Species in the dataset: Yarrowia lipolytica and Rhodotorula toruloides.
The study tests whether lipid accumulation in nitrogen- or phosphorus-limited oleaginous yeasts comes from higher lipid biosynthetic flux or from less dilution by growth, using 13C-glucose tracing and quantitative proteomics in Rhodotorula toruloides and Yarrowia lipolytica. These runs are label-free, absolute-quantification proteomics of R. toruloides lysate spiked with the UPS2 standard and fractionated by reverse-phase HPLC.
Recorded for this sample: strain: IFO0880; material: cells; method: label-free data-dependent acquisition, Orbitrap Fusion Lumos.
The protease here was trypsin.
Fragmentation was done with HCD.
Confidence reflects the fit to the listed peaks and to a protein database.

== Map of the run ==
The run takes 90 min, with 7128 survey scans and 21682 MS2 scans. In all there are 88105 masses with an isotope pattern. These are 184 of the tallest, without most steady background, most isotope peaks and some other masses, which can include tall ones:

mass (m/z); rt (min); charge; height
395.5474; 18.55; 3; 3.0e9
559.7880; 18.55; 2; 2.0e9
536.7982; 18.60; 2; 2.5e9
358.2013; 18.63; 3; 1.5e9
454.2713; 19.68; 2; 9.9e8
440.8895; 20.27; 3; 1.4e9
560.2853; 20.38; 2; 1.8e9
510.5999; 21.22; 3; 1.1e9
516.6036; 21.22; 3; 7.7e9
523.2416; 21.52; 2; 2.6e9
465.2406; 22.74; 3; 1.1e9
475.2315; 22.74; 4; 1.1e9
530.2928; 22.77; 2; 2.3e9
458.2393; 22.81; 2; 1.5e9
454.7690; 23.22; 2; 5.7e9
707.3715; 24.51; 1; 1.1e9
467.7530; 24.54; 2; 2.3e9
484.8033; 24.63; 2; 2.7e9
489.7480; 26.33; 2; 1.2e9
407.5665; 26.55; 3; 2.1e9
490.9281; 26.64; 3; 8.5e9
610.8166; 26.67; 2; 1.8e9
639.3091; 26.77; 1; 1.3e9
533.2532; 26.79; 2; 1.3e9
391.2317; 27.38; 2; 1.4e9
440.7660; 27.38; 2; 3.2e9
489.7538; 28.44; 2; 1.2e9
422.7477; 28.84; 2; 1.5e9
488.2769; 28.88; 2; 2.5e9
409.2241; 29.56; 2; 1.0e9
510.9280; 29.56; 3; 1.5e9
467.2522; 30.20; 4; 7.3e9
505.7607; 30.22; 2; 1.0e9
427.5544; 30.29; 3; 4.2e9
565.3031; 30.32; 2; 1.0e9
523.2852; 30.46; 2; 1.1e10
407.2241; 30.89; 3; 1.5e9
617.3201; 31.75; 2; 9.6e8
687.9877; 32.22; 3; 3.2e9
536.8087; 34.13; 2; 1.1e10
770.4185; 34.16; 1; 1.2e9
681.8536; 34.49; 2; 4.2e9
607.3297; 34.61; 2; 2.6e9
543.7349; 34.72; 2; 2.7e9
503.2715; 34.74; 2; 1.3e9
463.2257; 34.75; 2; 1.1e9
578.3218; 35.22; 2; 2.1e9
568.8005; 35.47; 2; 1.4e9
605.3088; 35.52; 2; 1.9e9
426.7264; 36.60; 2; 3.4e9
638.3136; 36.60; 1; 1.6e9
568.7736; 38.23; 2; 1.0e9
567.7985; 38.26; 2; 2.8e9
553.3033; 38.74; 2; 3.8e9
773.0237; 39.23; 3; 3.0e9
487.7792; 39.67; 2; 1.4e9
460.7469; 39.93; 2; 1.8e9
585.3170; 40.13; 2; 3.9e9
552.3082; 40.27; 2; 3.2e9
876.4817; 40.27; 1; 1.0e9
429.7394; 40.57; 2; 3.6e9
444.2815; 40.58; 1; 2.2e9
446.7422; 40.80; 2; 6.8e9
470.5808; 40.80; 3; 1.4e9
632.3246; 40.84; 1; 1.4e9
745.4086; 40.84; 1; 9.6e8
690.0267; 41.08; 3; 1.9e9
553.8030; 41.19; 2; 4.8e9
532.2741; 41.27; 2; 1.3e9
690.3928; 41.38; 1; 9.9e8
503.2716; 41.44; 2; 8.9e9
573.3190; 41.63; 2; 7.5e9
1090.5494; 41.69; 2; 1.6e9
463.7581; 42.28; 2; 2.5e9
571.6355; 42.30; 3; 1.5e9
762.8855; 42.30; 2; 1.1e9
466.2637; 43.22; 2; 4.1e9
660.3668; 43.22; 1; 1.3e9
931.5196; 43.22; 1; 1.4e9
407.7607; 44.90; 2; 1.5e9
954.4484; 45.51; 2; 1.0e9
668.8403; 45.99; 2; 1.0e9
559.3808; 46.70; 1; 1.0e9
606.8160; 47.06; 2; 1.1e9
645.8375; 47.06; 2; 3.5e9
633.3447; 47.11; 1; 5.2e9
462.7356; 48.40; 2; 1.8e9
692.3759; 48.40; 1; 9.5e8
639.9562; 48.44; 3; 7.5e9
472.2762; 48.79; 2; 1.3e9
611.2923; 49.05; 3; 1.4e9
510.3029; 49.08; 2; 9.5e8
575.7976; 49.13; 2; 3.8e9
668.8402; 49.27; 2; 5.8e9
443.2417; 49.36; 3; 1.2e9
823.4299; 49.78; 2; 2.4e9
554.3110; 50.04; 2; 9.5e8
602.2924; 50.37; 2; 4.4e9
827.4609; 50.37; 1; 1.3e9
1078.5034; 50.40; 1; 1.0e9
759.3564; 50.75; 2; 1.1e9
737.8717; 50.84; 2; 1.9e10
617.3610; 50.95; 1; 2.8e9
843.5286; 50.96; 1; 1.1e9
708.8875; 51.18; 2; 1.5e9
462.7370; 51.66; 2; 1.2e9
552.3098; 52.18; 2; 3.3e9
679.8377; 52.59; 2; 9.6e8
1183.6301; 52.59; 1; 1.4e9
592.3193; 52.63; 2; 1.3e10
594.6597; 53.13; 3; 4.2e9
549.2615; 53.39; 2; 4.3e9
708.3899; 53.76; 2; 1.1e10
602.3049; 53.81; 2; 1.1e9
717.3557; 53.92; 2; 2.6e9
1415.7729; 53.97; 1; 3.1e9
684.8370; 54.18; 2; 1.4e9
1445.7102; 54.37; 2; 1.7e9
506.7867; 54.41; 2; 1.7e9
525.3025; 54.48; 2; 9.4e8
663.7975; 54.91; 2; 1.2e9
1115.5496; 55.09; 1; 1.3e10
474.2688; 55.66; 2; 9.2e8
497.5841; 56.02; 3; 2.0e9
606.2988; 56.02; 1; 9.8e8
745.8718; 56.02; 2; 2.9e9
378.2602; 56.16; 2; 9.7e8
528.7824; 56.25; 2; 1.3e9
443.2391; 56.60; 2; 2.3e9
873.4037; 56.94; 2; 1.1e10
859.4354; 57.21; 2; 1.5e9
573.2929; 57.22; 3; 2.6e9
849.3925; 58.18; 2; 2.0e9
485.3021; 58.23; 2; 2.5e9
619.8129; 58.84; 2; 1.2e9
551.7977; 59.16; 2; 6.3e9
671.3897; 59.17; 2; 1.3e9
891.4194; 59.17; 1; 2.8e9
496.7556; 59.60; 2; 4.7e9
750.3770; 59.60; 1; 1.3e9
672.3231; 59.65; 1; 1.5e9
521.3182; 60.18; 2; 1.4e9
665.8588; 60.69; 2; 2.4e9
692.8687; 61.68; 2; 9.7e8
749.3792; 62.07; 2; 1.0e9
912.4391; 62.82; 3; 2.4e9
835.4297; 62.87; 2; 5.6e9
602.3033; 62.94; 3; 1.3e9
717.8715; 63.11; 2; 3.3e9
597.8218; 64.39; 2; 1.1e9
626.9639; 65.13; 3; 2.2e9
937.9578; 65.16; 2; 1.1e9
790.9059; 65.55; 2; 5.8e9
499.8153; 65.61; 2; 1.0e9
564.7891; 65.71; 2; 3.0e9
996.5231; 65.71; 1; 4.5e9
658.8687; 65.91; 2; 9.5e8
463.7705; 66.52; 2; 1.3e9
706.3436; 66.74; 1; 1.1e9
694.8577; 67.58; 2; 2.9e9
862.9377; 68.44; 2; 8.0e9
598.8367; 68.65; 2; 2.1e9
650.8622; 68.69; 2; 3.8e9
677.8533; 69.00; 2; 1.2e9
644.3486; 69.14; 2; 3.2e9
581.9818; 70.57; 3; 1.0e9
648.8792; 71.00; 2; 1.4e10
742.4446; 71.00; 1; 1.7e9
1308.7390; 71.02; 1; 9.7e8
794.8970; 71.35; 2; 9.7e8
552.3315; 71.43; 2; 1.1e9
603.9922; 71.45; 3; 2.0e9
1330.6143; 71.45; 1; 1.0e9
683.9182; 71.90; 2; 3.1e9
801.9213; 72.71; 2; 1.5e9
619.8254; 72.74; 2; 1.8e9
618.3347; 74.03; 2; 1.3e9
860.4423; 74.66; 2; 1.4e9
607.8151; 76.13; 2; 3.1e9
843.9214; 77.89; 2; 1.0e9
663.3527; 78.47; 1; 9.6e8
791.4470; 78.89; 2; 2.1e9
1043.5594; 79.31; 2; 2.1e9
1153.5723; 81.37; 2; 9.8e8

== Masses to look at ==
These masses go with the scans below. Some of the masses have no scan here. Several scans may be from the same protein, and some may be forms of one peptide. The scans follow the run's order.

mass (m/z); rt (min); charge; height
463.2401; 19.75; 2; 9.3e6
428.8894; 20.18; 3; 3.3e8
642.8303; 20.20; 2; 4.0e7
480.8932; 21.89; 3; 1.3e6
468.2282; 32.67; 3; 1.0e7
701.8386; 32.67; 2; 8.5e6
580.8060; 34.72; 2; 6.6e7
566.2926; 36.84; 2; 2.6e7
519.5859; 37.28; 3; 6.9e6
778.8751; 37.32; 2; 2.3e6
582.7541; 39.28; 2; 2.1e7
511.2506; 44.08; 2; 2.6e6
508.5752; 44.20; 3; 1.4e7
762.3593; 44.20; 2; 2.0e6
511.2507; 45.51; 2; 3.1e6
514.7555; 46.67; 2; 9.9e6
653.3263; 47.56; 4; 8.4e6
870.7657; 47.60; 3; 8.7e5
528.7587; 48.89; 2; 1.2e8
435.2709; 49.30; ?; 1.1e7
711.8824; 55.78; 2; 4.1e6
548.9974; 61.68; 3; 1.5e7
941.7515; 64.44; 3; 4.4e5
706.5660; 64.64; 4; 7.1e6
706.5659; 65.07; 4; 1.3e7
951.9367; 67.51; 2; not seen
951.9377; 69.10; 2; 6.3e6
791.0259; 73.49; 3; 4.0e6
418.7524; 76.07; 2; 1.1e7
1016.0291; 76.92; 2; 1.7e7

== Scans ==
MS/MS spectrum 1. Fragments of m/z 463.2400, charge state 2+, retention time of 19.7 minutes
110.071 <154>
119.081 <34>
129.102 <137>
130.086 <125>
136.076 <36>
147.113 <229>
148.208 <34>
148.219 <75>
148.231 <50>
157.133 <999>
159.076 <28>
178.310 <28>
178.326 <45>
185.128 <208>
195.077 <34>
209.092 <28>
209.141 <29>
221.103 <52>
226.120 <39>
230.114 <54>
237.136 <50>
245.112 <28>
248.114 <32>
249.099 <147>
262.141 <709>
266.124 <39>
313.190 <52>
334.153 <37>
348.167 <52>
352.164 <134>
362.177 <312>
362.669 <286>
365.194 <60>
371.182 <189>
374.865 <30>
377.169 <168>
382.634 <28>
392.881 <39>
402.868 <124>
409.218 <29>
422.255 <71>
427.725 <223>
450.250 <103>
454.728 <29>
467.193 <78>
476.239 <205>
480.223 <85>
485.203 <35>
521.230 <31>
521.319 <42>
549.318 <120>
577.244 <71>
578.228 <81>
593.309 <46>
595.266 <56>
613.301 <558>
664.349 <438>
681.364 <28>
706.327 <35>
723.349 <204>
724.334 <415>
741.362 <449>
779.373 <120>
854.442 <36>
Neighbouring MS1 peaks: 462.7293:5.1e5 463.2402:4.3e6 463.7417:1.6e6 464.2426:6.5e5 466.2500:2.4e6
Proposed sequence: AIQHVDDK (99%)
Source protein: PolyA+ RNA export (AAT19DRAFT_8720, A0A2T0AI38)
Identified fragments: 157.133: a2; 262.141: y2; 613.301: y5; 741.362: y6; 664.349: b6; 724.334: y6-NH3; 362.177: y6-H2O 2+; 362.669: y6-NH3 2+; 147.113: y1; 427.725: y7 2+; 185.128: b2; 476.239: y4; 723.349: y6-H2O; 371.182: y6 2+; 377.169: y3; 110.071: imm(H); 129.102: y1-H2O; 352.164: int. HVD; 130.086: y1-NH3; 549.318: b5; 779.373: b7; 450.250: b4; 480.223: int. QHVD; 467.193: int. HVDD; 422.255: a4; 365.194: int. QHV; 313.190: b3; 237.136: int. HV; 521.319: a5; 266.124: int. QH; 854.442: y7; 454.728: prec-NH3 2+; 209.141: int. HV-CO; 245.112: y2-NH3

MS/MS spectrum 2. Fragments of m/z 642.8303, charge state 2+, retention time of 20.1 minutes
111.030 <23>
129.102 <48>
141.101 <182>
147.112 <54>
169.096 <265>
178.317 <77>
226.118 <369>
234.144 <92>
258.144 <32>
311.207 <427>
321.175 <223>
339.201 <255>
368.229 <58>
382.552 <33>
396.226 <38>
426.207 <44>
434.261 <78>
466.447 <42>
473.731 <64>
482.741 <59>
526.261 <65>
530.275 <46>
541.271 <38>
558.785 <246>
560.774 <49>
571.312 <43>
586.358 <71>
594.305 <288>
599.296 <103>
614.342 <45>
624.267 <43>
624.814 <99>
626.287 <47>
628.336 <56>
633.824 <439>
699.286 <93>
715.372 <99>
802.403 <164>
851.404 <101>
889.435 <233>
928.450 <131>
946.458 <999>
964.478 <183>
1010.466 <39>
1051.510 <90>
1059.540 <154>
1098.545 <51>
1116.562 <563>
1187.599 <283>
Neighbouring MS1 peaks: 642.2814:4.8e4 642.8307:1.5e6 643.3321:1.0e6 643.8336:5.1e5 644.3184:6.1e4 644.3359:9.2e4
Proposed sequence: PAGLGSSSGHLSSK (90%)
Source protein: Actin binding protein (AAT19DRAFT_15764, A0A2T0A4S3)
Identified fragments: 946.458: y10; 1116.562: y12; 633.824: prec-H2O 2+; 311.207: a4; 226.118: b3; 594.305: y13 2+; 1187.599: y13; 169.096: b2; 339.201: b4; 558.785: y12 2+; 889.435: y9; 321.175: y3; 964.478: b11; 141.101: a2; 802.403: y8; 1059.540: y11; 928.450: y10-H2O; 851.404: b10; 715.372: y7; 234.144: y2; 1051.510: b12; 434.261: y4; 526.261: b12 2+; 473.731: y10 2+; 482.741: b11 2+; 368.229: a5; 628.336: y6; 147.112: y1; 1098.545: y12-H2O; 560.774: b13-H2O 2+; 129.102: y1-H2O; 530.275: y11 2+; 426.207: b10 2+; 571.312: y5; 396.226: b5; 258.144: int. LGS

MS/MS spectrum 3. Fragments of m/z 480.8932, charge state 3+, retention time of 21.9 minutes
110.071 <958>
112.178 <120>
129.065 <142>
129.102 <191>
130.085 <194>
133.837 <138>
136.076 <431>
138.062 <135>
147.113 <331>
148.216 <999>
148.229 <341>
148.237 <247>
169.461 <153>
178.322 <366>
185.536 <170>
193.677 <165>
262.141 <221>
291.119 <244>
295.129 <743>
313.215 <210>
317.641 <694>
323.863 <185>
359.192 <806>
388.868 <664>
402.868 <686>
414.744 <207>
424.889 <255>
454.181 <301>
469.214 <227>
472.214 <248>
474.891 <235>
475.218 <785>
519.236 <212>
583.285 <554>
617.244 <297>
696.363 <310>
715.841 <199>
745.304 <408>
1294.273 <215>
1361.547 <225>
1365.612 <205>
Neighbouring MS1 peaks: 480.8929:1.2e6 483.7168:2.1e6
Proposed sequence: not identified

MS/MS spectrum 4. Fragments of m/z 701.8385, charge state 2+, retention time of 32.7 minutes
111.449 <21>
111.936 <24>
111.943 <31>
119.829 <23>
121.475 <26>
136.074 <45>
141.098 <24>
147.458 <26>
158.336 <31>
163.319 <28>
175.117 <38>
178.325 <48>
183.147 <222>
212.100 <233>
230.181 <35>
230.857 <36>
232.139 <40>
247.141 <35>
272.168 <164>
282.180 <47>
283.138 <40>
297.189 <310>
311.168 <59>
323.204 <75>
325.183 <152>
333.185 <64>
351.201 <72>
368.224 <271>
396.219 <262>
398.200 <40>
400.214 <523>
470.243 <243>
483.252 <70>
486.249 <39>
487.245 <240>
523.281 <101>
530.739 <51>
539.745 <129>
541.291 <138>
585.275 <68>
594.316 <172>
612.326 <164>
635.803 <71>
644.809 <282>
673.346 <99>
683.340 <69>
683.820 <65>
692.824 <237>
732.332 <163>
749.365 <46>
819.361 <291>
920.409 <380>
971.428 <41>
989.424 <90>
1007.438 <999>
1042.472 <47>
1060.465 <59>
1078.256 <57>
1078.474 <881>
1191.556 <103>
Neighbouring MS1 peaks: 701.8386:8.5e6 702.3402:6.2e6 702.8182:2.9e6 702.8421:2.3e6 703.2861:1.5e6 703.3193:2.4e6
Proposed sequence: GGPIASTSFN[Deamidated]HTGR (99%)
Source protein: PolyA+ RNA export (AAT19DRAFT_8720, A0A2T0AI38)
Identified fragments: 1007.438: y9; 1078.474: y10; 920.409: y8; 297.189: a4; 819.361: y7; 644.809: y12 2+; 368.224: a5; 396.219: b5; 470.243: y4; 692.824: prec-H2O 2+; 212.100: b3; 732.332: y6; 325.183: b4; 539.745: y10 2+; 1191.556: y11; 989.424: y9-H2O; 635.803: y12-H2O 2+; 483.252: b6; 585.275: y5; 333.185: y3; 1060.465: y10-H2O; 530.739: y10-H2O 2+; 282.180: int. PIA; 232.139: y2; 175.117: y1

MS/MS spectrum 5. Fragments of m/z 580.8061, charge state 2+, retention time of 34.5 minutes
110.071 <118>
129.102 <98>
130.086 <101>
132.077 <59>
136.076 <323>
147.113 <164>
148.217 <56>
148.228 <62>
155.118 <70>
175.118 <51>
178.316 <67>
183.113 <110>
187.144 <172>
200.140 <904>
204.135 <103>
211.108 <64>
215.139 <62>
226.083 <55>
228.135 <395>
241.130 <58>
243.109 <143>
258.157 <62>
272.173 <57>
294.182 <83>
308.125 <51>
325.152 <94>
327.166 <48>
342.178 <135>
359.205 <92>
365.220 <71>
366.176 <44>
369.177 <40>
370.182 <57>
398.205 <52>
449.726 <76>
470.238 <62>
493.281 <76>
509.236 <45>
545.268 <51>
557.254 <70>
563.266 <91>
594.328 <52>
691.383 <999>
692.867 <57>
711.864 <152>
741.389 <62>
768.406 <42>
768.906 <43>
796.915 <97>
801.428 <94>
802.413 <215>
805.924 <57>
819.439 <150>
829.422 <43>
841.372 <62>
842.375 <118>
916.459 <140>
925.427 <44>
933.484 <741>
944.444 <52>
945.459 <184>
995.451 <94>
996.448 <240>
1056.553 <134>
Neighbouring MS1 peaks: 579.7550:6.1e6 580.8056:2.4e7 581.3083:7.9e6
Proposed sequence: NLNQPTQAFK (99%)
Source protein: PolyA+ RNA export (AAT19DRAFT_8720, A0A2T0AI38)
Identified fragments: 691.383: y6; 200.140: a2; 933.484: y8; 228.135: b2; 802.413: y7-NH3; 147.113: y1; 819.439: y7; 243.109: int. NQ; 916.459: y8-NH3; 342.178: b3; 130.086: y1-NH3; 129.102: y1-H2O; 801.428: y7-H2O; 325.152: b3-NH3; 294.182: y2; 493.281: y4; 365.220: y3; 211.108: b2-NH3; 470.238: b4; 594.328: y5; 398.205: int. PTQA; 327.166: int. QPT

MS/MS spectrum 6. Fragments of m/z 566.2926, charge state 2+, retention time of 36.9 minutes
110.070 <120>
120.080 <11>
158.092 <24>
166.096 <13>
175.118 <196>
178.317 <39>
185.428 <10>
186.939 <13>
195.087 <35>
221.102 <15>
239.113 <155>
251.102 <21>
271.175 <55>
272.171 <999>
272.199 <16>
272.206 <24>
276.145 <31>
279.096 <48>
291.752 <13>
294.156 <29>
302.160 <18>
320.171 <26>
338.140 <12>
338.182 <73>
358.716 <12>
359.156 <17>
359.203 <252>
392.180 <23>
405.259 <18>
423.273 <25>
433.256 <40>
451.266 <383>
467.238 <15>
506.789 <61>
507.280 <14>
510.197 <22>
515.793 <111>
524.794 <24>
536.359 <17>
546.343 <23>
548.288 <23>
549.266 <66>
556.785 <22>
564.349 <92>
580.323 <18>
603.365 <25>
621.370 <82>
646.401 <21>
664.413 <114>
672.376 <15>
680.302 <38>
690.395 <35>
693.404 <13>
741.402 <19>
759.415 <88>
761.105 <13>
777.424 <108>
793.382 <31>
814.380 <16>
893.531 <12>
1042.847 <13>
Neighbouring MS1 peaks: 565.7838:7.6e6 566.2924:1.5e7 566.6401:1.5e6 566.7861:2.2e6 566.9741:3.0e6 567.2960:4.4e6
Proposed sequence: unidentified

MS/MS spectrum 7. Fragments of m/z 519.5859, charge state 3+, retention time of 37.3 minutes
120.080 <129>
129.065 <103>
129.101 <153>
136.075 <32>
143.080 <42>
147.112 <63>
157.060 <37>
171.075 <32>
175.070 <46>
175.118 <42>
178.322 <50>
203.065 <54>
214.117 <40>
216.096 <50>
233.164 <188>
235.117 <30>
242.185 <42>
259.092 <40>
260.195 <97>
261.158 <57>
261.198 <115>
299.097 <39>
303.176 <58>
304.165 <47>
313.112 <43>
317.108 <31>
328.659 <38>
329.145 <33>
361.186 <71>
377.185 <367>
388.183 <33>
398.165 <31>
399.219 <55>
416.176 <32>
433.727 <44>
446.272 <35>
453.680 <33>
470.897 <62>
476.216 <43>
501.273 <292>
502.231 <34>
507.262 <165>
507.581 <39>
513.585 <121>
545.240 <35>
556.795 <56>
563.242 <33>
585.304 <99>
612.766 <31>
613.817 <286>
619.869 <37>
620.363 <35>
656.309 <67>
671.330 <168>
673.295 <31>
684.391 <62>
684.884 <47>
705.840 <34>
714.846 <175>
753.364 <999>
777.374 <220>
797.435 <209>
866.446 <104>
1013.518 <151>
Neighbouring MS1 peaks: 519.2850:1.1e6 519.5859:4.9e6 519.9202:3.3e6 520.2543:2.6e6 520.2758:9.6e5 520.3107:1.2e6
Proposed sequence: GASDGGVFIPHSEQR (99%)
Source protein: Large ribosomal subunit protein uL18 C-terminal eukaryotes domain-containing protein (AAT19DRAFT_13610, A0A2T0AC36)
Identified fragments: 753.364: y6; 377.185: y6 2+; 613.817: y11 2+; 233.164: int. FI-CO; 714.846: y13 2+; 671.330: y12 2+; 507.262: y8 2+; 1013.518: y8; 120.080: imm(F); 513.585: prec-H2O 3+; 866.446: y7; 129.065: b2; 585.304: y10 2+; 361.186: int. GGVF; 656.309: y5; 303.176: y2; 261.158: int. FI; 556.795: y9 2+; 203.065: int. SD; 216.096: b3; 304.165: int. GVF; 175.070: int. SD-CO; 433.727: y7 2+; 313.112: b4-H2O; 175.118: y1; 214.117: int. GGV; 328.659: y5 2+; 705.840: y13-H2O 2+; 502.231: y4-NH3; 329.145: int. DGGV; 673.295: b8-H2O; 317.108: int. SDGG; 235.117: int. PH

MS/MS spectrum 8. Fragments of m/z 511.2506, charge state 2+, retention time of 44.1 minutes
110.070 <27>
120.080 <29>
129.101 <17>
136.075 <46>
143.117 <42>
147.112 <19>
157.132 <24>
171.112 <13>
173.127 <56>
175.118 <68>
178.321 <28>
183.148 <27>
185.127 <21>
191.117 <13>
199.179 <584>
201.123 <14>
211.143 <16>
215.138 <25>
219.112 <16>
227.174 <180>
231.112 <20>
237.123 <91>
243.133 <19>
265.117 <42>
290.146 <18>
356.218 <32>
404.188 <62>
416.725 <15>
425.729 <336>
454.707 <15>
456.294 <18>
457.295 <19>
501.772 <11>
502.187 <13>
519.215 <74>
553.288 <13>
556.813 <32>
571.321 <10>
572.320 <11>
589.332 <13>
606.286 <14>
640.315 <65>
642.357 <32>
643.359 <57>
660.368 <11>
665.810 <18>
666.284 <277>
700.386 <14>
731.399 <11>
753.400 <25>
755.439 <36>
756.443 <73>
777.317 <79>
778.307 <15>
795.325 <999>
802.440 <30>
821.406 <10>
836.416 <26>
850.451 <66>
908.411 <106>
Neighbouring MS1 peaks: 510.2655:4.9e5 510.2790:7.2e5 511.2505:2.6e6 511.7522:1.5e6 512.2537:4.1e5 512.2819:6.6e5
Proposed sequence: LIEFDNDR (98%)
Source protein: H/ACA ribonucleoprotein complex subunit CBF5 (FGENESH: predicted gene_7.403, A0A0K3CHP3)
Identified fragments: 795.325: y6; 199.179: a2; 666.284: y5; 227.174: b2; 908.411: y7; 777.317: y6-H2O; 519.215: y4; 175.118: y1; 404.188: y3; 356.218: b3; 120.080: imm(F); 215.138: int. IE-CO; 243.133: int. IE; 290.146: y2; 454.707: y7 2+; 502.187: y4-NH3
Apparently also in the isolation window: TYIADAPLR (2+, m/z 510.28): 265.117: b2; 456.294: y4; 571.321: y5; 642.357: y6; 755.439: y7

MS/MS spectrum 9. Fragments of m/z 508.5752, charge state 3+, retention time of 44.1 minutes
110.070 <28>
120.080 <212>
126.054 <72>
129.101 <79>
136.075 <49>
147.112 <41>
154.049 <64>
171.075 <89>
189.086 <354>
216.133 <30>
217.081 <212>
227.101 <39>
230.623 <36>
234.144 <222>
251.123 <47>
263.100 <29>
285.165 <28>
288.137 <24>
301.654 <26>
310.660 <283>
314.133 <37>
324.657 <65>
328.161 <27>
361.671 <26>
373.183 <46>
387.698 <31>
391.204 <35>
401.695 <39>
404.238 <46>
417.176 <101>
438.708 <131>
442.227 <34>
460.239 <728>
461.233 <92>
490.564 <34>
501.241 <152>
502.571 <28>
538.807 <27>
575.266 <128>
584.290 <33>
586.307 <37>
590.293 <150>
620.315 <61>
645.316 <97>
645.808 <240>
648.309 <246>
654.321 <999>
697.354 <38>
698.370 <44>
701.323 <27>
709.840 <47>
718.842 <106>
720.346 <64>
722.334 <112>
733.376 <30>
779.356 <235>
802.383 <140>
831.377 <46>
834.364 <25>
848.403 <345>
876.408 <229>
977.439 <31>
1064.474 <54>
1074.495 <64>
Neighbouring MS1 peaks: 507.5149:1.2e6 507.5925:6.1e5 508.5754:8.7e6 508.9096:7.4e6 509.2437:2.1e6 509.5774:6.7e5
Proposed sequence: SEQRFPGFDPESK (99%)
Source protein: Large ribosomal subunit protein uL18 C-terminal eukaryotes domain-containing protein (AAT19DRAFT_13610, A0A2T0AC36)
Identified fragments: 654.321: y11 2+; 460.239: y4; 189.086: a2; 648.309: b5; 645.808: y11-NH3 2+; 779.356: y7; 876.408: y8; 234.144: y2; 120.080: imm(F); 217.081: b2; 501.241: b4; 590.293: y10 2+; 802.383: b7; 438.708: y8 2+; 575.266: y5; 722.334: y6; 718.842: y12 2+; 417.176: int. PGFD; 645.316: y11-H2O 2+; 129.101: y1-H2O; 324.657: b5 2+; 620.315: a5; 1064.474: b9; 709.840: y12-H2O 2+; 251.123: b4 2+; 373.183: b6 2+; 147.112: y1; 401.695: b7 2+; 227.101: int. PE; 314.133: int. PES; 230.623: y4 2+; 442.227: y4-H2O; 216.133: y2-H2O; 263.100: int. FD; 502.571: prec-H2O 3+; 285.165: int. QR; 361.671: y6 2+; 288.137: y5 2+

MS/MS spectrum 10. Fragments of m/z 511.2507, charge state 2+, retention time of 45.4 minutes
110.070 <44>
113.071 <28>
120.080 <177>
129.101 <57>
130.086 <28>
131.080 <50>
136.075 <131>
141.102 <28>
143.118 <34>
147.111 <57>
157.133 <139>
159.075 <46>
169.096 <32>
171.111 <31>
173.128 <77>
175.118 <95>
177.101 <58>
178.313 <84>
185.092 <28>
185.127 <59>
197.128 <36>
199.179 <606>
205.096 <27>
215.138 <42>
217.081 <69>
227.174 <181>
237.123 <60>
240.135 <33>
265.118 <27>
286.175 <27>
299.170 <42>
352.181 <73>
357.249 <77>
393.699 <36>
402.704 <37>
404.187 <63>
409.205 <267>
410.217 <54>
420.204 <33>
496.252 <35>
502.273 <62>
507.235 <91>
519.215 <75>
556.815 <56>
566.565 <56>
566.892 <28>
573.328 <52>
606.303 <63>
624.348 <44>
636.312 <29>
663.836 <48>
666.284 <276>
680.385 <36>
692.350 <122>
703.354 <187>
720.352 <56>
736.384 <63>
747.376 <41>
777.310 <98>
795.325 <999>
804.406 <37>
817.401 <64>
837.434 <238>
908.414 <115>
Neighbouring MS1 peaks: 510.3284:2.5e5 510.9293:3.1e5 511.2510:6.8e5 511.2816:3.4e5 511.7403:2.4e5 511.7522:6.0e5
Same precursor as scan 8. The peaks in common include that scan's b2, y1, y3, y4, y5, y6 and y7.
Proposed sequence: LIEFDNDR (98%)
Source protein: H/ACA ribonucleoprotein complex subunit CBF5 (FGENESH: predicted gene_7.403, A0A0K3CHP3)
Identified fragments: 795.325: y6; 199.179: a2; 666.284: y5; 227.174: b2; 120.080: imm(F); 908.414: y7; 777.310: y6-H2O; 175.118: y1; 519.215: y4; 404.187: y3

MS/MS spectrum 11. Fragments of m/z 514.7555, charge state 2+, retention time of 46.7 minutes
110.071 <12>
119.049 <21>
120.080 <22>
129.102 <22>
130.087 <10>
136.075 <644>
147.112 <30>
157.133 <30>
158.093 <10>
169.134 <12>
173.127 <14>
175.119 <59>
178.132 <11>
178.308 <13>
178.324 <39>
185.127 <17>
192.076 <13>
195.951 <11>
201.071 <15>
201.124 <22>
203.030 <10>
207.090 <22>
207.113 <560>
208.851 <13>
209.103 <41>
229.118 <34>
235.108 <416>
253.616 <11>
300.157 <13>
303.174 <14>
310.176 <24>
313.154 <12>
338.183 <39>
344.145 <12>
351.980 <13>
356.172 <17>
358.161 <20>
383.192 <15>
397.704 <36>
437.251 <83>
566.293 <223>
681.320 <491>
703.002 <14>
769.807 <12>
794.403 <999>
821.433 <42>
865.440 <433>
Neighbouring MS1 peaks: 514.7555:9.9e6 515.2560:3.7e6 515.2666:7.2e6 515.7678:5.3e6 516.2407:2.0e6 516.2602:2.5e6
Proposed sequence: YALDEVYR (99%)
Source protein: BY PROTMAP: gi|472584331|gb|EMS21925.1| Armadillo repeat containing protein [Rhodosporidium toruloides NP11] gi|647395336|emb|CDR36664.1| RHTO0S02e05226g1_1 [Rhodosporidium toruloides] (FGENESH: predicted gene_8.328, A0A0K3CIY6)
Identified fragments: 794.403: y6; 136.075: imm(Y); 207.113: a2; 681.320: y5; 865.440: y7; 235.108: b2; 566.293: y4; 437.251: y3; 175.119: y1; 338.183: y2; 397.704: y6 2+; 229.118: int. LD; 157.133: int. AL-CO; 201.124: int. LD-CO; 358.161: int. LDE; 185.127: int. AL; 300.157: int. ALD; 344.145: int. DEV; 158.093: y1-NH3

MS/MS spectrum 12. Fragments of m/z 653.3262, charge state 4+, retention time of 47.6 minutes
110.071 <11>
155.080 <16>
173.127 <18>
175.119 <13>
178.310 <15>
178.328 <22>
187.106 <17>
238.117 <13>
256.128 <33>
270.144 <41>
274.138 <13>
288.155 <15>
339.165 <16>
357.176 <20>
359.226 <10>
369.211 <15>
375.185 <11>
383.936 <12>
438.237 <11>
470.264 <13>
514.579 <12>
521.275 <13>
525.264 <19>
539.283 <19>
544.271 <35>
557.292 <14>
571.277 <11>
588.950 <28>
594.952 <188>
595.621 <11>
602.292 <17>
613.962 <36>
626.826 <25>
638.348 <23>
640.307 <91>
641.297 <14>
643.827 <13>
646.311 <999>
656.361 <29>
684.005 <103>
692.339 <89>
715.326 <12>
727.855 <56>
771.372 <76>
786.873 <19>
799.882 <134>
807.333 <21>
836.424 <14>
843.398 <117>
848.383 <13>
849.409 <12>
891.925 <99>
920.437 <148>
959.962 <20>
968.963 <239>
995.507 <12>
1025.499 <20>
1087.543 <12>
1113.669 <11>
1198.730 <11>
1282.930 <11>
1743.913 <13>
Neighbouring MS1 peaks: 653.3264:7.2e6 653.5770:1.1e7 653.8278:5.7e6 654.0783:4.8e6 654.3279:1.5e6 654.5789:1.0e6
Proposed sequence: VSSISSLPGPSGSAMARPGGVGSGAMHR (99%)
Source protein: Cdk-related kinase 1 (FGENESH: predicted gene_9.440, A0A0K3CJW7)
Identified fragments: 646.311: y21 3+; 968.963: y21 2+; 594.952: y19 3+; 920.437: y20 2+; 799.882: y17 2+; 843.398: y18 2+; 684.005: y22 3+; 891.925: y19 2+; 692.339: y14 2+; 771.372: y16 2+; 727.855: y15 2+; 270.144: int. SSI-H2O; 613.962: y20 3+; 256.128: b3-H2O; 656.361: b7-H2O; 1025.499: y11; 959.962: y21-H2O 2+; 187.106: b2; 339.165: int. PGPS; 155.080: int. PG; 288.155: int. SSI; 369.211: b4-H2O; 175.119: y1; 274.138: b3; 715.326: y7; 514.579: y16 3+; 375.185: int. SSIS; 110.071: imm(H); 571.277: y5

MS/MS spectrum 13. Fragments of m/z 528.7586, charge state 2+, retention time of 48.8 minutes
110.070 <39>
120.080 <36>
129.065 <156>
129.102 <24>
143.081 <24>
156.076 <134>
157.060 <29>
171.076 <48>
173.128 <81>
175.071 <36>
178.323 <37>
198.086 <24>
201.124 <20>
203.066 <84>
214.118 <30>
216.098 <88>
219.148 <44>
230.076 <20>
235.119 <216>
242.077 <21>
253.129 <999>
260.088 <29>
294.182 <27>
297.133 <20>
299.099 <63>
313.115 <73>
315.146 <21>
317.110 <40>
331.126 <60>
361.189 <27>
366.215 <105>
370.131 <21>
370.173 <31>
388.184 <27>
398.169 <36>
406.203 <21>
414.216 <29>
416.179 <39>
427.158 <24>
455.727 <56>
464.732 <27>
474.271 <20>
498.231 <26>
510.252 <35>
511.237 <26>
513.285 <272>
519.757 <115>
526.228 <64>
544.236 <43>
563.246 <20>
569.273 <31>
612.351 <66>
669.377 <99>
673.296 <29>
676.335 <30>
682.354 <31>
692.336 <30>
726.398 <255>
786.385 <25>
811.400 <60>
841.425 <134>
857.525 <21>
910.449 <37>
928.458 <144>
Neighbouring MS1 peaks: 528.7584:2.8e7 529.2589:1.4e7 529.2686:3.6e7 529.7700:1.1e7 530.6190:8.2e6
Compared with scan 7, the neutral mass is about 500.23 Da lighter. Recurring here: that scan's b2 and b3. Moved by the same mass, divided by the ion's charge: scan 7's y5 to 156.076 (y1 here), y6 to 253.129 (y2 here), y7 to 366.215 (y3 here), y8 to 513.285 (y4 here), y13 2+ to 464.732 (y9 2+ here).
Proposed sequence: GASDGGVFIPH (99%)
Source protein: Large ribosomal subunit protein uL18 C-terminal eukaryotes domain-containing protein (AAT19DRAFT_13610, A0A2T0AC36)
Identified fragments: 253.129: y2; 513.285: y4; 726.398: y7; 235.119: y2-H2O; 129.065: b2; 928.458: y9; 156.076: y1; 841.425: y8; 519.757: prec-H2O 2+; 366.215: y3; 669.377: y6; 216.098: b3; 203.066: int. SD; 313.115: b4-H2O; 612.351: y5; 526.228: b7-H2O; 331.126: b4; 455.727: y9-H2O 2+; 544.236: b7; 317.110: int. SDGG; 110.070: imm(H); 910.449: y9-H2O; 120.080: imm(F); 175.071: int. SD-CO; 214.118: int. GGV; 673.296: b8-H2O; 260.088: int. SDG; 361.189: int. GGVF; 464.732: y9 2+; 786.385: b9-H2O; 427.158: b6-H2O; 198.086: b3-H2O; 242.077: int. SDG-H2O; 370.131: b5-H2O; 230.076: int. DGG

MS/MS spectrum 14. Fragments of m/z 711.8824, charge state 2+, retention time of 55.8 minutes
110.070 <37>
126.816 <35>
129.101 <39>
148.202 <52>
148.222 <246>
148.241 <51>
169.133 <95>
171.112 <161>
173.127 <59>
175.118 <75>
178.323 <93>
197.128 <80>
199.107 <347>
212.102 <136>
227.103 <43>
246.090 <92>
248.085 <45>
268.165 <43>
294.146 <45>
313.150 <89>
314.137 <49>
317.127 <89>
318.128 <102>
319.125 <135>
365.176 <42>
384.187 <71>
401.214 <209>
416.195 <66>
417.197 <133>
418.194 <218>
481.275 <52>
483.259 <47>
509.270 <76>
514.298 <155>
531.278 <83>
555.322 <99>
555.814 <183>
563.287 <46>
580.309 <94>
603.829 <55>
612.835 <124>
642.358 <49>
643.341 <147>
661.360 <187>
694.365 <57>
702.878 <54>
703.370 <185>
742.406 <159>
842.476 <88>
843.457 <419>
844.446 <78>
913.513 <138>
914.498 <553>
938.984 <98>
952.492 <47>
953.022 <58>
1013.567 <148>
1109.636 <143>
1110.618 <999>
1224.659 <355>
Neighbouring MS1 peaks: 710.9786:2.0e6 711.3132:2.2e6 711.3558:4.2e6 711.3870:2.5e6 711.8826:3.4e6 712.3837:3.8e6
Proposed sequence: TPNPVATVQ[Deamidated]LPER (98%)
Source protein: PolyA+ RNA export (AAT19DRAFT_8720, A0A2T0AI38)
Identified fragments: 1110.618: y10; 914.498: y8; 843.457: y7; 1224.659: y11; 199.107: b2; 401.214: y3; 661.360: y12 2+; 703.370: prec-NH3 2+; 555.814: y10 2+; 171.112: a2; 742.406: y6; 514.298: y4; 1013.567: y9; 643.341: y5; 212.102: int. PN; 612.835: y11 2+; 169.133: int. PV-CO; 580.309: b6; 313.150: b3; 197.128: int. PV; 509.270: b5; 175.118: y1; 384.187: y3-NH3; 603.829: y11-H2O 2+; 702.878: prec-H2O 2+; 481.275: a5; 563.287: b6-NH3; 227.103: int. PE; 268.165: int. PVA

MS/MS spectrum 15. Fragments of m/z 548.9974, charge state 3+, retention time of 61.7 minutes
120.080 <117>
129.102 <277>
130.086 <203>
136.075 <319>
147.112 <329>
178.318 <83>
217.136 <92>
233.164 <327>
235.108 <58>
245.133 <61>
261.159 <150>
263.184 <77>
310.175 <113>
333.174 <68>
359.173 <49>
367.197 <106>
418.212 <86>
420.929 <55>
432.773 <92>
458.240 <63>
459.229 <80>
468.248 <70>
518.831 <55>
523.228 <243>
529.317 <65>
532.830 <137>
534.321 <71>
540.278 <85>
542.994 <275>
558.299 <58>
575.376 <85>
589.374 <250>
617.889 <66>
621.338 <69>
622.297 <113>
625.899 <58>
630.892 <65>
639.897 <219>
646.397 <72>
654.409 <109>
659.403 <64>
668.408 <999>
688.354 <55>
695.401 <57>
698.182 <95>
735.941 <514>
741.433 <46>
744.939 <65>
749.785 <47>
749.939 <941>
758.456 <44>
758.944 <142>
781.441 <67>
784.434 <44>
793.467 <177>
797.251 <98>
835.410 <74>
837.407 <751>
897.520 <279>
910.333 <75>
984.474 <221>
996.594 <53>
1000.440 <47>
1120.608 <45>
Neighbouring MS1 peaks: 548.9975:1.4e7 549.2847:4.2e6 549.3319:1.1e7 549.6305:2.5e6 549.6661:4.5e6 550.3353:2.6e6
Proposed sequence: RVIRPLESLLTGYK (99%)
Source protein: H/ACA ribonucleoprotein complex subunit CBF5 (FGENESH: predicted gene_7.403, A0A0K3CHP3)
Identified fragments: 668.408: b12 2+; 749.939: b13 2+; 735.941: y13-H2O 2+; 147.112: y1; 136.075: imm(Y); 129.102: y1-H2O; 542.994: prec-H2O 3+; 589.374: b10 2+; 639.897: b11 2+; 130.086: y1-NH3; 532.830: b9 2+; 120.080: b2-NH3 2+; 310.175: y2; 367.197: y3; 432.773: b7 2+; 263.184: b4 2+; 468.248: y4; 781.441: y7; 744.939: y13 2+; 630.892: b11-H2O 2+; 659.403: b12-H2O 2+; 695.401: y12 2+

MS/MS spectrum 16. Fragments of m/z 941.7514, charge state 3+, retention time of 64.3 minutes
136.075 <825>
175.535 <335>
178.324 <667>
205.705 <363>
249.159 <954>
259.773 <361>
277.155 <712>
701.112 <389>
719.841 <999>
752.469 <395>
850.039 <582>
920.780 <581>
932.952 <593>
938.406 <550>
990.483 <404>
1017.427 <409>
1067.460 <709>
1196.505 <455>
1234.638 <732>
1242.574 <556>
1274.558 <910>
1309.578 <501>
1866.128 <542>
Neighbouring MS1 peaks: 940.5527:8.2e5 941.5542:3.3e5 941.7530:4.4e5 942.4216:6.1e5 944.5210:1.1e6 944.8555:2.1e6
Proposed sequence: YIYGGHVAEFM[Oxidation]ETLEEEDDERFK (90%)
Source protein: Large ribosomal subunit protein uL18 C-terminal eukaryotes domain-containing protein (AAT19DRAFT_13610, A0A2T0AC36)
Identified fragments: 249.159: a2; 136.075: imm(Y); 277.155: b2; 1067.460: y8; 938.406: y7; 1309.578: y10; 1196.505: y9; 1017.427: y16 2+; 990.483: b9

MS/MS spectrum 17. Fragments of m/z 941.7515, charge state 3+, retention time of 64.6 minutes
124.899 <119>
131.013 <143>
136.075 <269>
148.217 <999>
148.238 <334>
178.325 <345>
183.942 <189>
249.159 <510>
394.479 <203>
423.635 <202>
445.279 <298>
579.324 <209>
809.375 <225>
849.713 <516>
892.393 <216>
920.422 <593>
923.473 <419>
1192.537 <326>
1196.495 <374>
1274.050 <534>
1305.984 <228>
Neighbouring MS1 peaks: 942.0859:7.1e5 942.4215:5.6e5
Proposed sequence: YIYGGHVAEFM[Oxidation]ETLEEEDDERFK (60%)
Source protein: Large ribosomal subunit protein uL18 C-terminal eukaryotes domain-containing protein (AAT19DRAFT_13610, A0A2T0AC36), if the peptide is right
Identified fragments: 920.422: y7-H2O; 1274.050: y21 2+; 249.159: a2; 1196.495: y9; 1192.537: y20 2+; 136.075: imm(Y); 809.375: y6; 579.324: y4

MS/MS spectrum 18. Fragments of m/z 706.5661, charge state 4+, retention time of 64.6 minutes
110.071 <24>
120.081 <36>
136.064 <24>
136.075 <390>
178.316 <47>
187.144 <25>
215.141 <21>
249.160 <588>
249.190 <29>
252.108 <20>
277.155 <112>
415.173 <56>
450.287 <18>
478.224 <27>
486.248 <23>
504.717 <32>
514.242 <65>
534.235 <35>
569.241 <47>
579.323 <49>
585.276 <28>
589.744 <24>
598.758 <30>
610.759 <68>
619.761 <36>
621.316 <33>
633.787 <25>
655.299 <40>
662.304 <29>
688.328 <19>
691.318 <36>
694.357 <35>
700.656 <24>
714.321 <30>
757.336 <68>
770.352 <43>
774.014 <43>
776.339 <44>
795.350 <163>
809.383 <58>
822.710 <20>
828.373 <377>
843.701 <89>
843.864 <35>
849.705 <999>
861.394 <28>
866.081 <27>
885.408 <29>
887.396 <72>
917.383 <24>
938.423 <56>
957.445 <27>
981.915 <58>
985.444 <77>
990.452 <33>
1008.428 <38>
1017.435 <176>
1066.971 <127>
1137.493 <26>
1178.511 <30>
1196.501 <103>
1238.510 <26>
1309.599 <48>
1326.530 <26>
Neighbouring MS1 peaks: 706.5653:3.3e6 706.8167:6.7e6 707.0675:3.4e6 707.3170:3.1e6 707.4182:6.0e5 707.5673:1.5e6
Same neutral mass as scan 16, at another charge and at about the same time. Shared peaks include scan 16's b2, y7, y9, y10 and y16 2+.
Proposed sequence: YIYGGHVAEFM[Oxidation]ETLEEEDDERFK (99%)
Source protein: Large ribosomal subunit protein uL18 C-terminal eukaryotes domain-containing protein (AAT19DRAFT_13610, A0A2T0AC36)
Identified fragments: 849.705: y21 3+; 249.160: a2; 136.075: imm(Y); 1017.435: y16 2+; 795.350: y20 3+; 1066.971: y17 2+; 277.155: b2; 1196.501: y9; 985.444: y16-CH4SO 2+; 887.396: y22 3+; 757.336: y18 3+; 981.915: y15 2+; 809.383: y6; 415.173: int. YGGH; 938.423: y7; 579.323: y4; 1309.599: y10; 776.339: y19 3+; 770.352: y12 2+; 655.299: y10 2+; 1008.428: y16-H2O 2+; 691.318: b6; 120.081: imm(F); 534.235: y8 2+; 843.864: y13 2+; 694.357: y5; 990.452: b9; 598.758: y9 2+; 1178.511: y9-H2O; 633.787: b11-H2O 2+; 187.144: int. TL-CO; 589.744: y9-H2O 2+; 917.383: y14 2+; 110.071: imm(H); 215.141: int. TL; 252.108: int. GGH; 450.287: y3

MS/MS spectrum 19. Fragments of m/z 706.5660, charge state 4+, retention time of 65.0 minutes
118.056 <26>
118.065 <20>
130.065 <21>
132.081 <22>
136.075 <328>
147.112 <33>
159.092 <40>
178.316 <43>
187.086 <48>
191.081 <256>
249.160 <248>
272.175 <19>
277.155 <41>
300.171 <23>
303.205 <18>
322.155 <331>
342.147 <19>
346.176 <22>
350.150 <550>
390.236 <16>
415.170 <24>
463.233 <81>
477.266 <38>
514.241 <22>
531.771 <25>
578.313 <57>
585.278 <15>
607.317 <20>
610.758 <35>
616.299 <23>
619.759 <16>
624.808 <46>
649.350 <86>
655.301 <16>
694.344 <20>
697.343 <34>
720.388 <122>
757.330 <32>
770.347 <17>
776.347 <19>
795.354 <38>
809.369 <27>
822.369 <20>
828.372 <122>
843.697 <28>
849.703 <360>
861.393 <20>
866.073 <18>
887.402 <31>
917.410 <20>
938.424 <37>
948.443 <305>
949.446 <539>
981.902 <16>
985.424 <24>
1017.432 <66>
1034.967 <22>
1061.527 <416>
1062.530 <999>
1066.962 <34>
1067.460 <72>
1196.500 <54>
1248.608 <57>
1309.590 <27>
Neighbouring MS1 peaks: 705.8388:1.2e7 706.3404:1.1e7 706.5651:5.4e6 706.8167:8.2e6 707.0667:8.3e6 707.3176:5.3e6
The same precursor as scan 18 and at about the same time. The peaks in common include scan 18's y15 2+, y16 2+, y17 2+, y18 3+, y19 3+, y20 3+, y21 3+ and y22 3+.
Proposed sequence: YIYGGHVAEFM[Oxidation]ETLEEEDDERFK (99%)
Source protein: Large ribosomal subunit protein uL18 C-terminal eukaryotes domain-containing protein (AAT19DRAFT_13610, A0A2T0AC36)
Identified fragments: 849.703: y21 3+; 136.075: imm(Y); 249.160: a2; 1067.460: y8; 1017.432: y16 2+; 1196.500: y9; 277.155: b2; 795.354: y20 3+; 938.424: y7; 1066.962: y17 2+; 147.112: y1; 757.330: y18 3+; 887.402: y22 3+; 809.369: y6; 1309.590: y10; 415.170: int. YGGH; 1034.967: y17-CH4SO 2+; 917.410: y14 2+; 694.344: y5; 776.347: y19 3+; 770.347: y12 2+; 981.902: y15 2+; 655.301: y10 2+
Apparently also in the isolation window: YWLC[Nethylmaleimide]AATSSGVK (2+, m/z 705.84): 303.205: y3; 350.150: b2; 390.236: y4; 463.233: b3; 477.266: y5; 578.313: y6; 649.350: y7; 720.388: y8; 948.443: y9; 1061.527: y10

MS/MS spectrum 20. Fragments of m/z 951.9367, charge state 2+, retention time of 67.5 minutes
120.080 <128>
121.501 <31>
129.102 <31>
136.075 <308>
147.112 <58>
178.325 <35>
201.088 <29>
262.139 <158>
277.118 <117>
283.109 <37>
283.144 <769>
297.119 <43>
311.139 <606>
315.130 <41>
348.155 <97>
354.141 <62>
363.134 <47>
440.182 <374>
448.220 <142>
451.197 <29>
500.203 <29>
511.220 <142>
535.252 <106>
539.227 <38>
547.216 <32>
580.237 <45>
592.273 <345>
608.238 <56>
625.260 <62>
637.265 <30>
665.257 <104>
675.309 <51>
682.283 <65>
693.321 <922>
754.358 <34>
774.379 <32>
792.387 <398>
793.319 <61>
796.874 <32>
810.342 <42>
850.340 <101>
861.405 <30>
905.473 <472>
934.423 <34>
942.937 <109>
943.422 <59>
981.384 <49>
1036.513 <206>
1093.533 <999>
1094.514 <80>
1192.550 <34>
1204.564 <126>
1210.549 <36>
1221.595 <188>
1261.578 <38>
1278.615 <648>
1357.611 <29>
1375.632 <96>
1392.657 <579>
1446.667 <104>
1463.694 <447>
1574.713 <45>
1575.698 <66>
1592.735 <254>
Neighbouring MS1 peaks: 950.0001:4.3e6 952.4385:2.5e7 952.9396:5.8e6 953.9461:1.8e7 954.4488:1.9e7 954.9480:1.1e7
Proposed sequence: YFEANGQGMLVTGSWDK (99%)
Source protein: PolyA+ RNA export (AAT19DRAFT_8720, A0A2T0AI38)
Identified fragments: 1093.533: y10; 693.321: y6; 283.144: a2; 1278.615: y12; 311.139: b2; 1392.657: y13; 905.473: y8; 1463.694: y14; 792.387: y7; 440.182: b3; 592.273: y5; 136.075: imm(Y); 1592.735: y15; 1036.513: y9; 1221.595: y11; 262.139: y2; 448.220: y3; 511.220: b4; 120.080: imm(F); 1204.564: y11-NH3; 277.118: int. FE; 942.937: prec-H2O 2+; 535.252: y4; 1446.667: y14-NH3; 665.257: b6-NH3; 850.340: b8-NH3; 348.155: int. FEA; 1375.632: y13-NH3; 1575.698: y15-NH3; 682.283: b6; 625.260: b5; 793.319: b7-NH3; 943.422: prec-NH3 2+; 147.112: y1; 608.238: b5-NH3; 675.309: y6-H2O; 981.384: b9-NH3; 297.119: int. EAN-H2O; 810.342: b7; 315.130: int. EAN; 1261.578: y12-NH3; 1210.549: b11; 1192.550: b11-H2O; 796.874: y15 2+; 774.379: y7-H2O; 129.102: y1-H2O; 861.405: y16-H2O 2+; 201.088: int. EA

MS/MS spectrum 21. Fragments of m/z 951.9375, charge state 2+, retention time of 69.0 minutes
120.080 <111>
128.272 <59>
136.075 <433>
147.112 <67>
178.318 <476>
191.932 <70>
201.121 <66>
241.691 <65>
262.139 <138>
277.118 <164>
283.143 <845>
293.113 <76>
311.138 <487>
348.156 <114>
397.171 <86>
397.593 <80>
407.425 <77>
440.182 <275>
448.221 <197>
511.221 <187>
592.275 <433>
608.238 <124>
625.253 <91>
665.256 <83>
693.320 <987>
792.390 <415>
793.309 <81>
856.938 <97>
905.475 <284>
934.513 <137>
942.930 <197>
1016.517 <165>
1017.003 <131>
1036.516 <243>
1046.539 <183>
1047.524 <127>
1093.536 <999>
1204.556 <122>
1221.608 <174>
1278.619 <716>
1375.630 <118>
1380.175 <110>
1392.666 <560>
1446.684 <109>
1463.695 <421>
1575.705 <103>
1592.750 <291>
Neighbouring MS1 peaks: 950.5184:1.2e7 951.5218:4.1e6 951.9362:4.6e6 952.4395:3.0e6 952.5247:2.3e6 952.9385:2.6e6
The same precursor as scan 20. The peaks in common include that scan's y8, y9, y10, y11, y12, y13, y14 and y15.
Proposed sequence: YFEANGQGMLVTGSWDK (99%)
Source protein: PolyA+ RNA export (AAT19DRAFT_8720, A0A2T0AI38)
Identified fragments: 1093.536: y10; 693.320: y6; 283.143: a2; 1278.619: y12; 1392.666: y13; 311.138: b2; 592.275: y5; 136.075: imm(Y); 1463.695: y14; 792.390: y7; 1592.750: y15; 905.475: y8; 440.182: b3; 1036.516: y9; 448.221: y3; 942.930: prec-H2O 2+; 511.221: b4; 1221.608: y11; 277.118: int. FE; 262.139: y2; 608.238: b5-NH3; 1204.556: y11-NH3; 1375.630: y13-NH3; 348.156: int. FEA; 120.080: imm(F); 1446.684: y14-NH3; 1575.705: y15-NH3; 625.253: b5; 665.256: b6-NH3; 793.309: b7-NH3; 147.112: y1

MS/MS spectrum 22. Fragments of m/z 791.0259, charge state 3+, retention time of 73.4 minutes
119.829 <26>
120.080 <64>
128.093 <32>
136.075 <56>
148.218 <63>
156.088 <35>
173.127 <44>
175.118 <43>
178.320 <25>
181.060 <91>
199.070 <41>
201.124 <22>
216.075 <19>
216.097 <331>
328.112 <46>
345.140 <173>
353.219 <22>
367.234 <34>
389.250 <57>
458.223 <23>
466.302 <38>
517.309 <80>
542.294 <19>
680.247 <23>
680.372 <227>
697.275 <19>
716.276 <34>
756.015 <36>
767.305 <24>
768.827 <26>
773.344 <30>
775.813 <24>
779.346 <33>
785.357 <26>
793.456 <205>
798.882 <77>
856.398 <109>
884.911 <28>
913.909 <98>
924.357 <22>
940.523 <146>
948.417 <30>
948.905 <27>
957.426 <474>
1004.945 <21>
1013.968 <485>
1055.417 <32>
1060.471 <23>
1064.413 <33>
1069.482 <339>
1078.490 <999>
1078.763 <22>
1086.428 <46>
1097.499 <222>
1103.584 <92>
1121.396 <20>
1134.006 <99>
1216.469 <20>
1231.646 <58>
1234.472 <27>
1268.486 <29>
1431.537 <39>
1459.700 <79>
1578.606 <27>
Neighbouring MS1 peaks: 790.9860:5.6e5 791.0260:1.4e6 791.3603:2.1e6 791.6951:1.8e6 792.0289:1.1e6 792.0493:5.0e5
Proposed sequence: SQELSDDHC[Nethylmaleimide]QYFLYQTLR (99%)
Source protein: Mitogen-activated protein kinase (FGENESH: predicted gene_2.145, A0A0K3C9B7)
Identified fragments: 1078.490: y16 2+; 1013.968: y15 2+; 957.426: y14 2+; 1069.482: y16-H2O 2+; 216.097: b2; 680.372: y5; 793.456: y6; 345.140: b3; 940.523: y7; 856.398: y12 2+; 1134.006: y17-NH3 2+; 913.909: y13 2+; 1103.584: y8; 517.309: y4; 1459.700: y10; 798.882: y11 2+; 120.080: imm(F); 1231.646: y9; 389.250: y3; 136.075: imm(Y); 328.112: b3-NH3; 173.127: int. LS-CO; 175.118: y1; 199.070: b2-NH3; 1431.537: b11; 716.276: b11 2+; 948.417: y14-H2O 2+; 1268.486: b10; 948.905: y14-NH3 2+; 1578.606: b12; 785.357: prec-NH3 3+; 458.223: b4; 201.124: int. LS

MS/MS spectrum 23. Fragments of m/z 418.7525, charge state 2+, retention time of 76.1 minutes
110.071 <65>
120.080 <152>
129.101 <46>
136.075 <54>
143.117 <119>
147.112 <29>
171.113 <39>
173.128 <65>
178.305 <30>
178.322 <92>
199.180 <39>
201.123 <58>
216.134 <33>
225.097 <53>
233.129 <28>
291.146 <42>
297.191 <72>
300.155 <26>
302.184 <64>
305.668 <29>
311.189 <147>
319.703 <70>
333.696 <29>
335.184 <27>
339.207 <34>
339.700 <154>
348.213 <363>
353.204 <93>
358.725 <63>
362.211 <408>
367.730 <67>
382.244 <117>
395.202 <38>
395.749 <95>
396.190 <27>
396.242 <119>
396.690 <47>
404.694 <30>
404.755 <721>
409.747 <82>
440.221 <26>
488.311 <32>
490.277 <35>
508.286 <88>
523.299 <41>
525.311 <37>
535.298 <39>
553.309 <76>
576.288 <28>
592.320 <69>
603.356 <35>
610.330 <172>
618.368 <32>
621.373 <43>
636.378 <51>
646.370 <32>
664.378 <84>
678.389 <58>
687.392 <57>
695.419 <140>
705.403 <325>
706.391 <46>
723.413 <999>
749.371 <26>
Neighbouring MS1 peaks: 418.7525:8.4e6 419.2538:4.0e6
Proposed sequence: unknown

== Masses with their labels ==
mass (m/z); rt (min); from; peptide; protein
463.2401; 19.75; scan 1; AIQHVDDK; PolyA+ RNA export (A0A2T0AI38)
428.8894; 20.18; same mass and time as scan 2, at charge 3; PAGLGSSSGHLSSK; Actin binding protein (A0A2T0A4S3)
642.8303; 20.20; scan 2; PAGLGSSSGHLSSK; Actin binding protein (A0A2T0A4S3)
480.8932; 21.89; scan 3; not assigned; -
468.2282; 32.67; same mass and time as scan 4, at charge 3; GGPIASTSFN[Deamidated]HTGR; PolyA+ RNA export (A0A2T0AI38)
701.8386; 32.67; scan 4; GGPIASTSFN[Deamidated]HTGR; PolyA+ RNA export (A0A2T0AI38)
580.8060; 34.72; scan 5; NLNQPTQAFK; PolyA+ RNA export (A0A2T0AI38)
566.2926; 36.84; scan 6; not assigned; -
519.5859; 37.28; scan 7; GASDGGVFIPHSEQR; Large ribosomal subunit protein uL18 C-terminal eukaryotes domain-containing protein (A0A2T0AC36)
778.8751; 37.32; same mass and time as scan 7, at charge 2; GASDGGVFIPHSEQR; Large ribosomal subunit protein uL18 C-terminal eukaryotes domain-containing protein (A0A2T0AC36)
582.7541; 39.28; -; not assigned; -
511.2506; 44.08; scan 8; LIEFDNDR; H/ACA ribonucleoprotein complex subunit CBF5 (A0A0K3CHP3)
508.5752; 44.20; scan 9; SEQRFPGFDPESK; Large ribosomal subunit protein uL18 C-terminal eukaryotes domain-containing protein (A0A2T0AC36)
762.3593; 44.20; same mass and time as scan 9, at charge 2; SEQRFPGFDPESK; Large ribosomal subunit protein uL18 C-terminal eukaryotes domain-containing protein (A0A2T0AC36)
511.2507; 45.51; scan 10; LIEFDNDR; H/ACA ribonucleoprotein complex subunit CBF5 (A0A0K3CHP3)
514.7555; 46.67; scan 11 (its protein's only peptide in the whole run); YALDEVYR; BY PROTMAP: gi|472584331|gb|EMS21925.1| Armadillo repeat containing protein [Rhodosporidium toruloides NP11] gi|647395336|emb|CDR36664.1| RHTO0S02e05226g1_1 [Rhodosporidium toruloides] (A0A0K3CIY6) (rests on one peptide)
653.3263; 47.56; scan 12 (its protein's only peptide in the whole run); VSSISSLPGPSGSAMARPGGVGSGAMHR; Cdk-related kinase 1 (A0A0K3CJW7) (rests on one peptide)
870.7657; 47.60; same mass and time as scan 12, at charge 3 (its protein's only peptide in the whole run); VSSISSLPGPSGSAMARPGGVGSGAMHR; Cdk-related kinase 1 (A0A0K3CJW7) (rests on one peptide)
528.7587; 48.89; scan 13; GASDGGVFIPH; Large ribosomal subunit protein uL18 C-terminal eukaryotes domain-containing protein (A0A2T0AC36)
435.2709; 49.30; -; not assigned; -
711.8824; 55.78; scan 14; TPNPVATVQ[Deamidated]LPER; PolyA+ RNA export (A0A2T0AI38)
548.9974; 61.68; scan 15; RVIRPLESLLTGYK; H/ACA ribonucleoprotein complex subunit CBF5 (A0A0K3CHP3)
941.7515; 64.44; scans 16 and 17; YIYGGHVAEFM[Oxidation]ETLEEEDDERFK; Large ribosomal subunit protein uL18 C-terminal eukaryotes domain-containing protein (A0A2T0AC36)
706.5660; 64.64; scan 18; YIYGGHVAEFM[Oxidation]ETLEEEDDERFK; Large ribosomal subunit protein uL18 C-terminal eukaryotes domain-containing protein (A0A2T0AC36)
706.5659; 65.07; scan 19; YIYGGHVAEFM[Oxidation]ETLEEEDDERFK; Large ribosomal subunit protein uL18 C-terminal eukaryotes domain-containing protein (A0A2T0AC36)
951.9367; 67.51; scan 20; YFEANGQGMLVTGSWDK; PolyA+ RNA export (A0A2T0AI38)
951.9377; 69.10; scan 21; YFEANGQGMLVTGSWDK; PolyA+ RNA export (A0A2T0AI38)
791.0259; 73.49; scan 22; SQELSDDHC[Nethylmaleimide]QYFLYQTLR; Mitogen-activated protein kinase (A0A0K3C9B7)
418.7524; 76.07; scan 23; not assigned; -
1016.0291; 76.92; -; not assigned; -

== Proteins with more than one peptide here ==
- Scans 1, 4, 5, 14, 20 and 21: 5 peptides of PolyA+ RNA export (AAT19DRAFT_8720, A0A2T0AI38). These scans cover residues 175-191, 200-212, 236-245, 277-284 and 349-362 of its 403 residues.
- Scans 7, 9, 13, 16, 18 and 19: 4 peptides of Large ribosomal subunit protein uL18 C-terminal eukaryotes domain-containing protein (AAT19DRAFT_13610, A0A2T0AC36). These scans cover residues 185-208 and 218-240 of its 317 residues. Scan 17 may belong here too.
- Scans 8, 10 and 15: 2 peptides of H/ACA ribonucleoprotein complex subunit CBF5 (FGENESH: predicted gene_7.403, A0A0K3CHP3). These scans cover residues 178-185 and 258-271 of its 490 residues.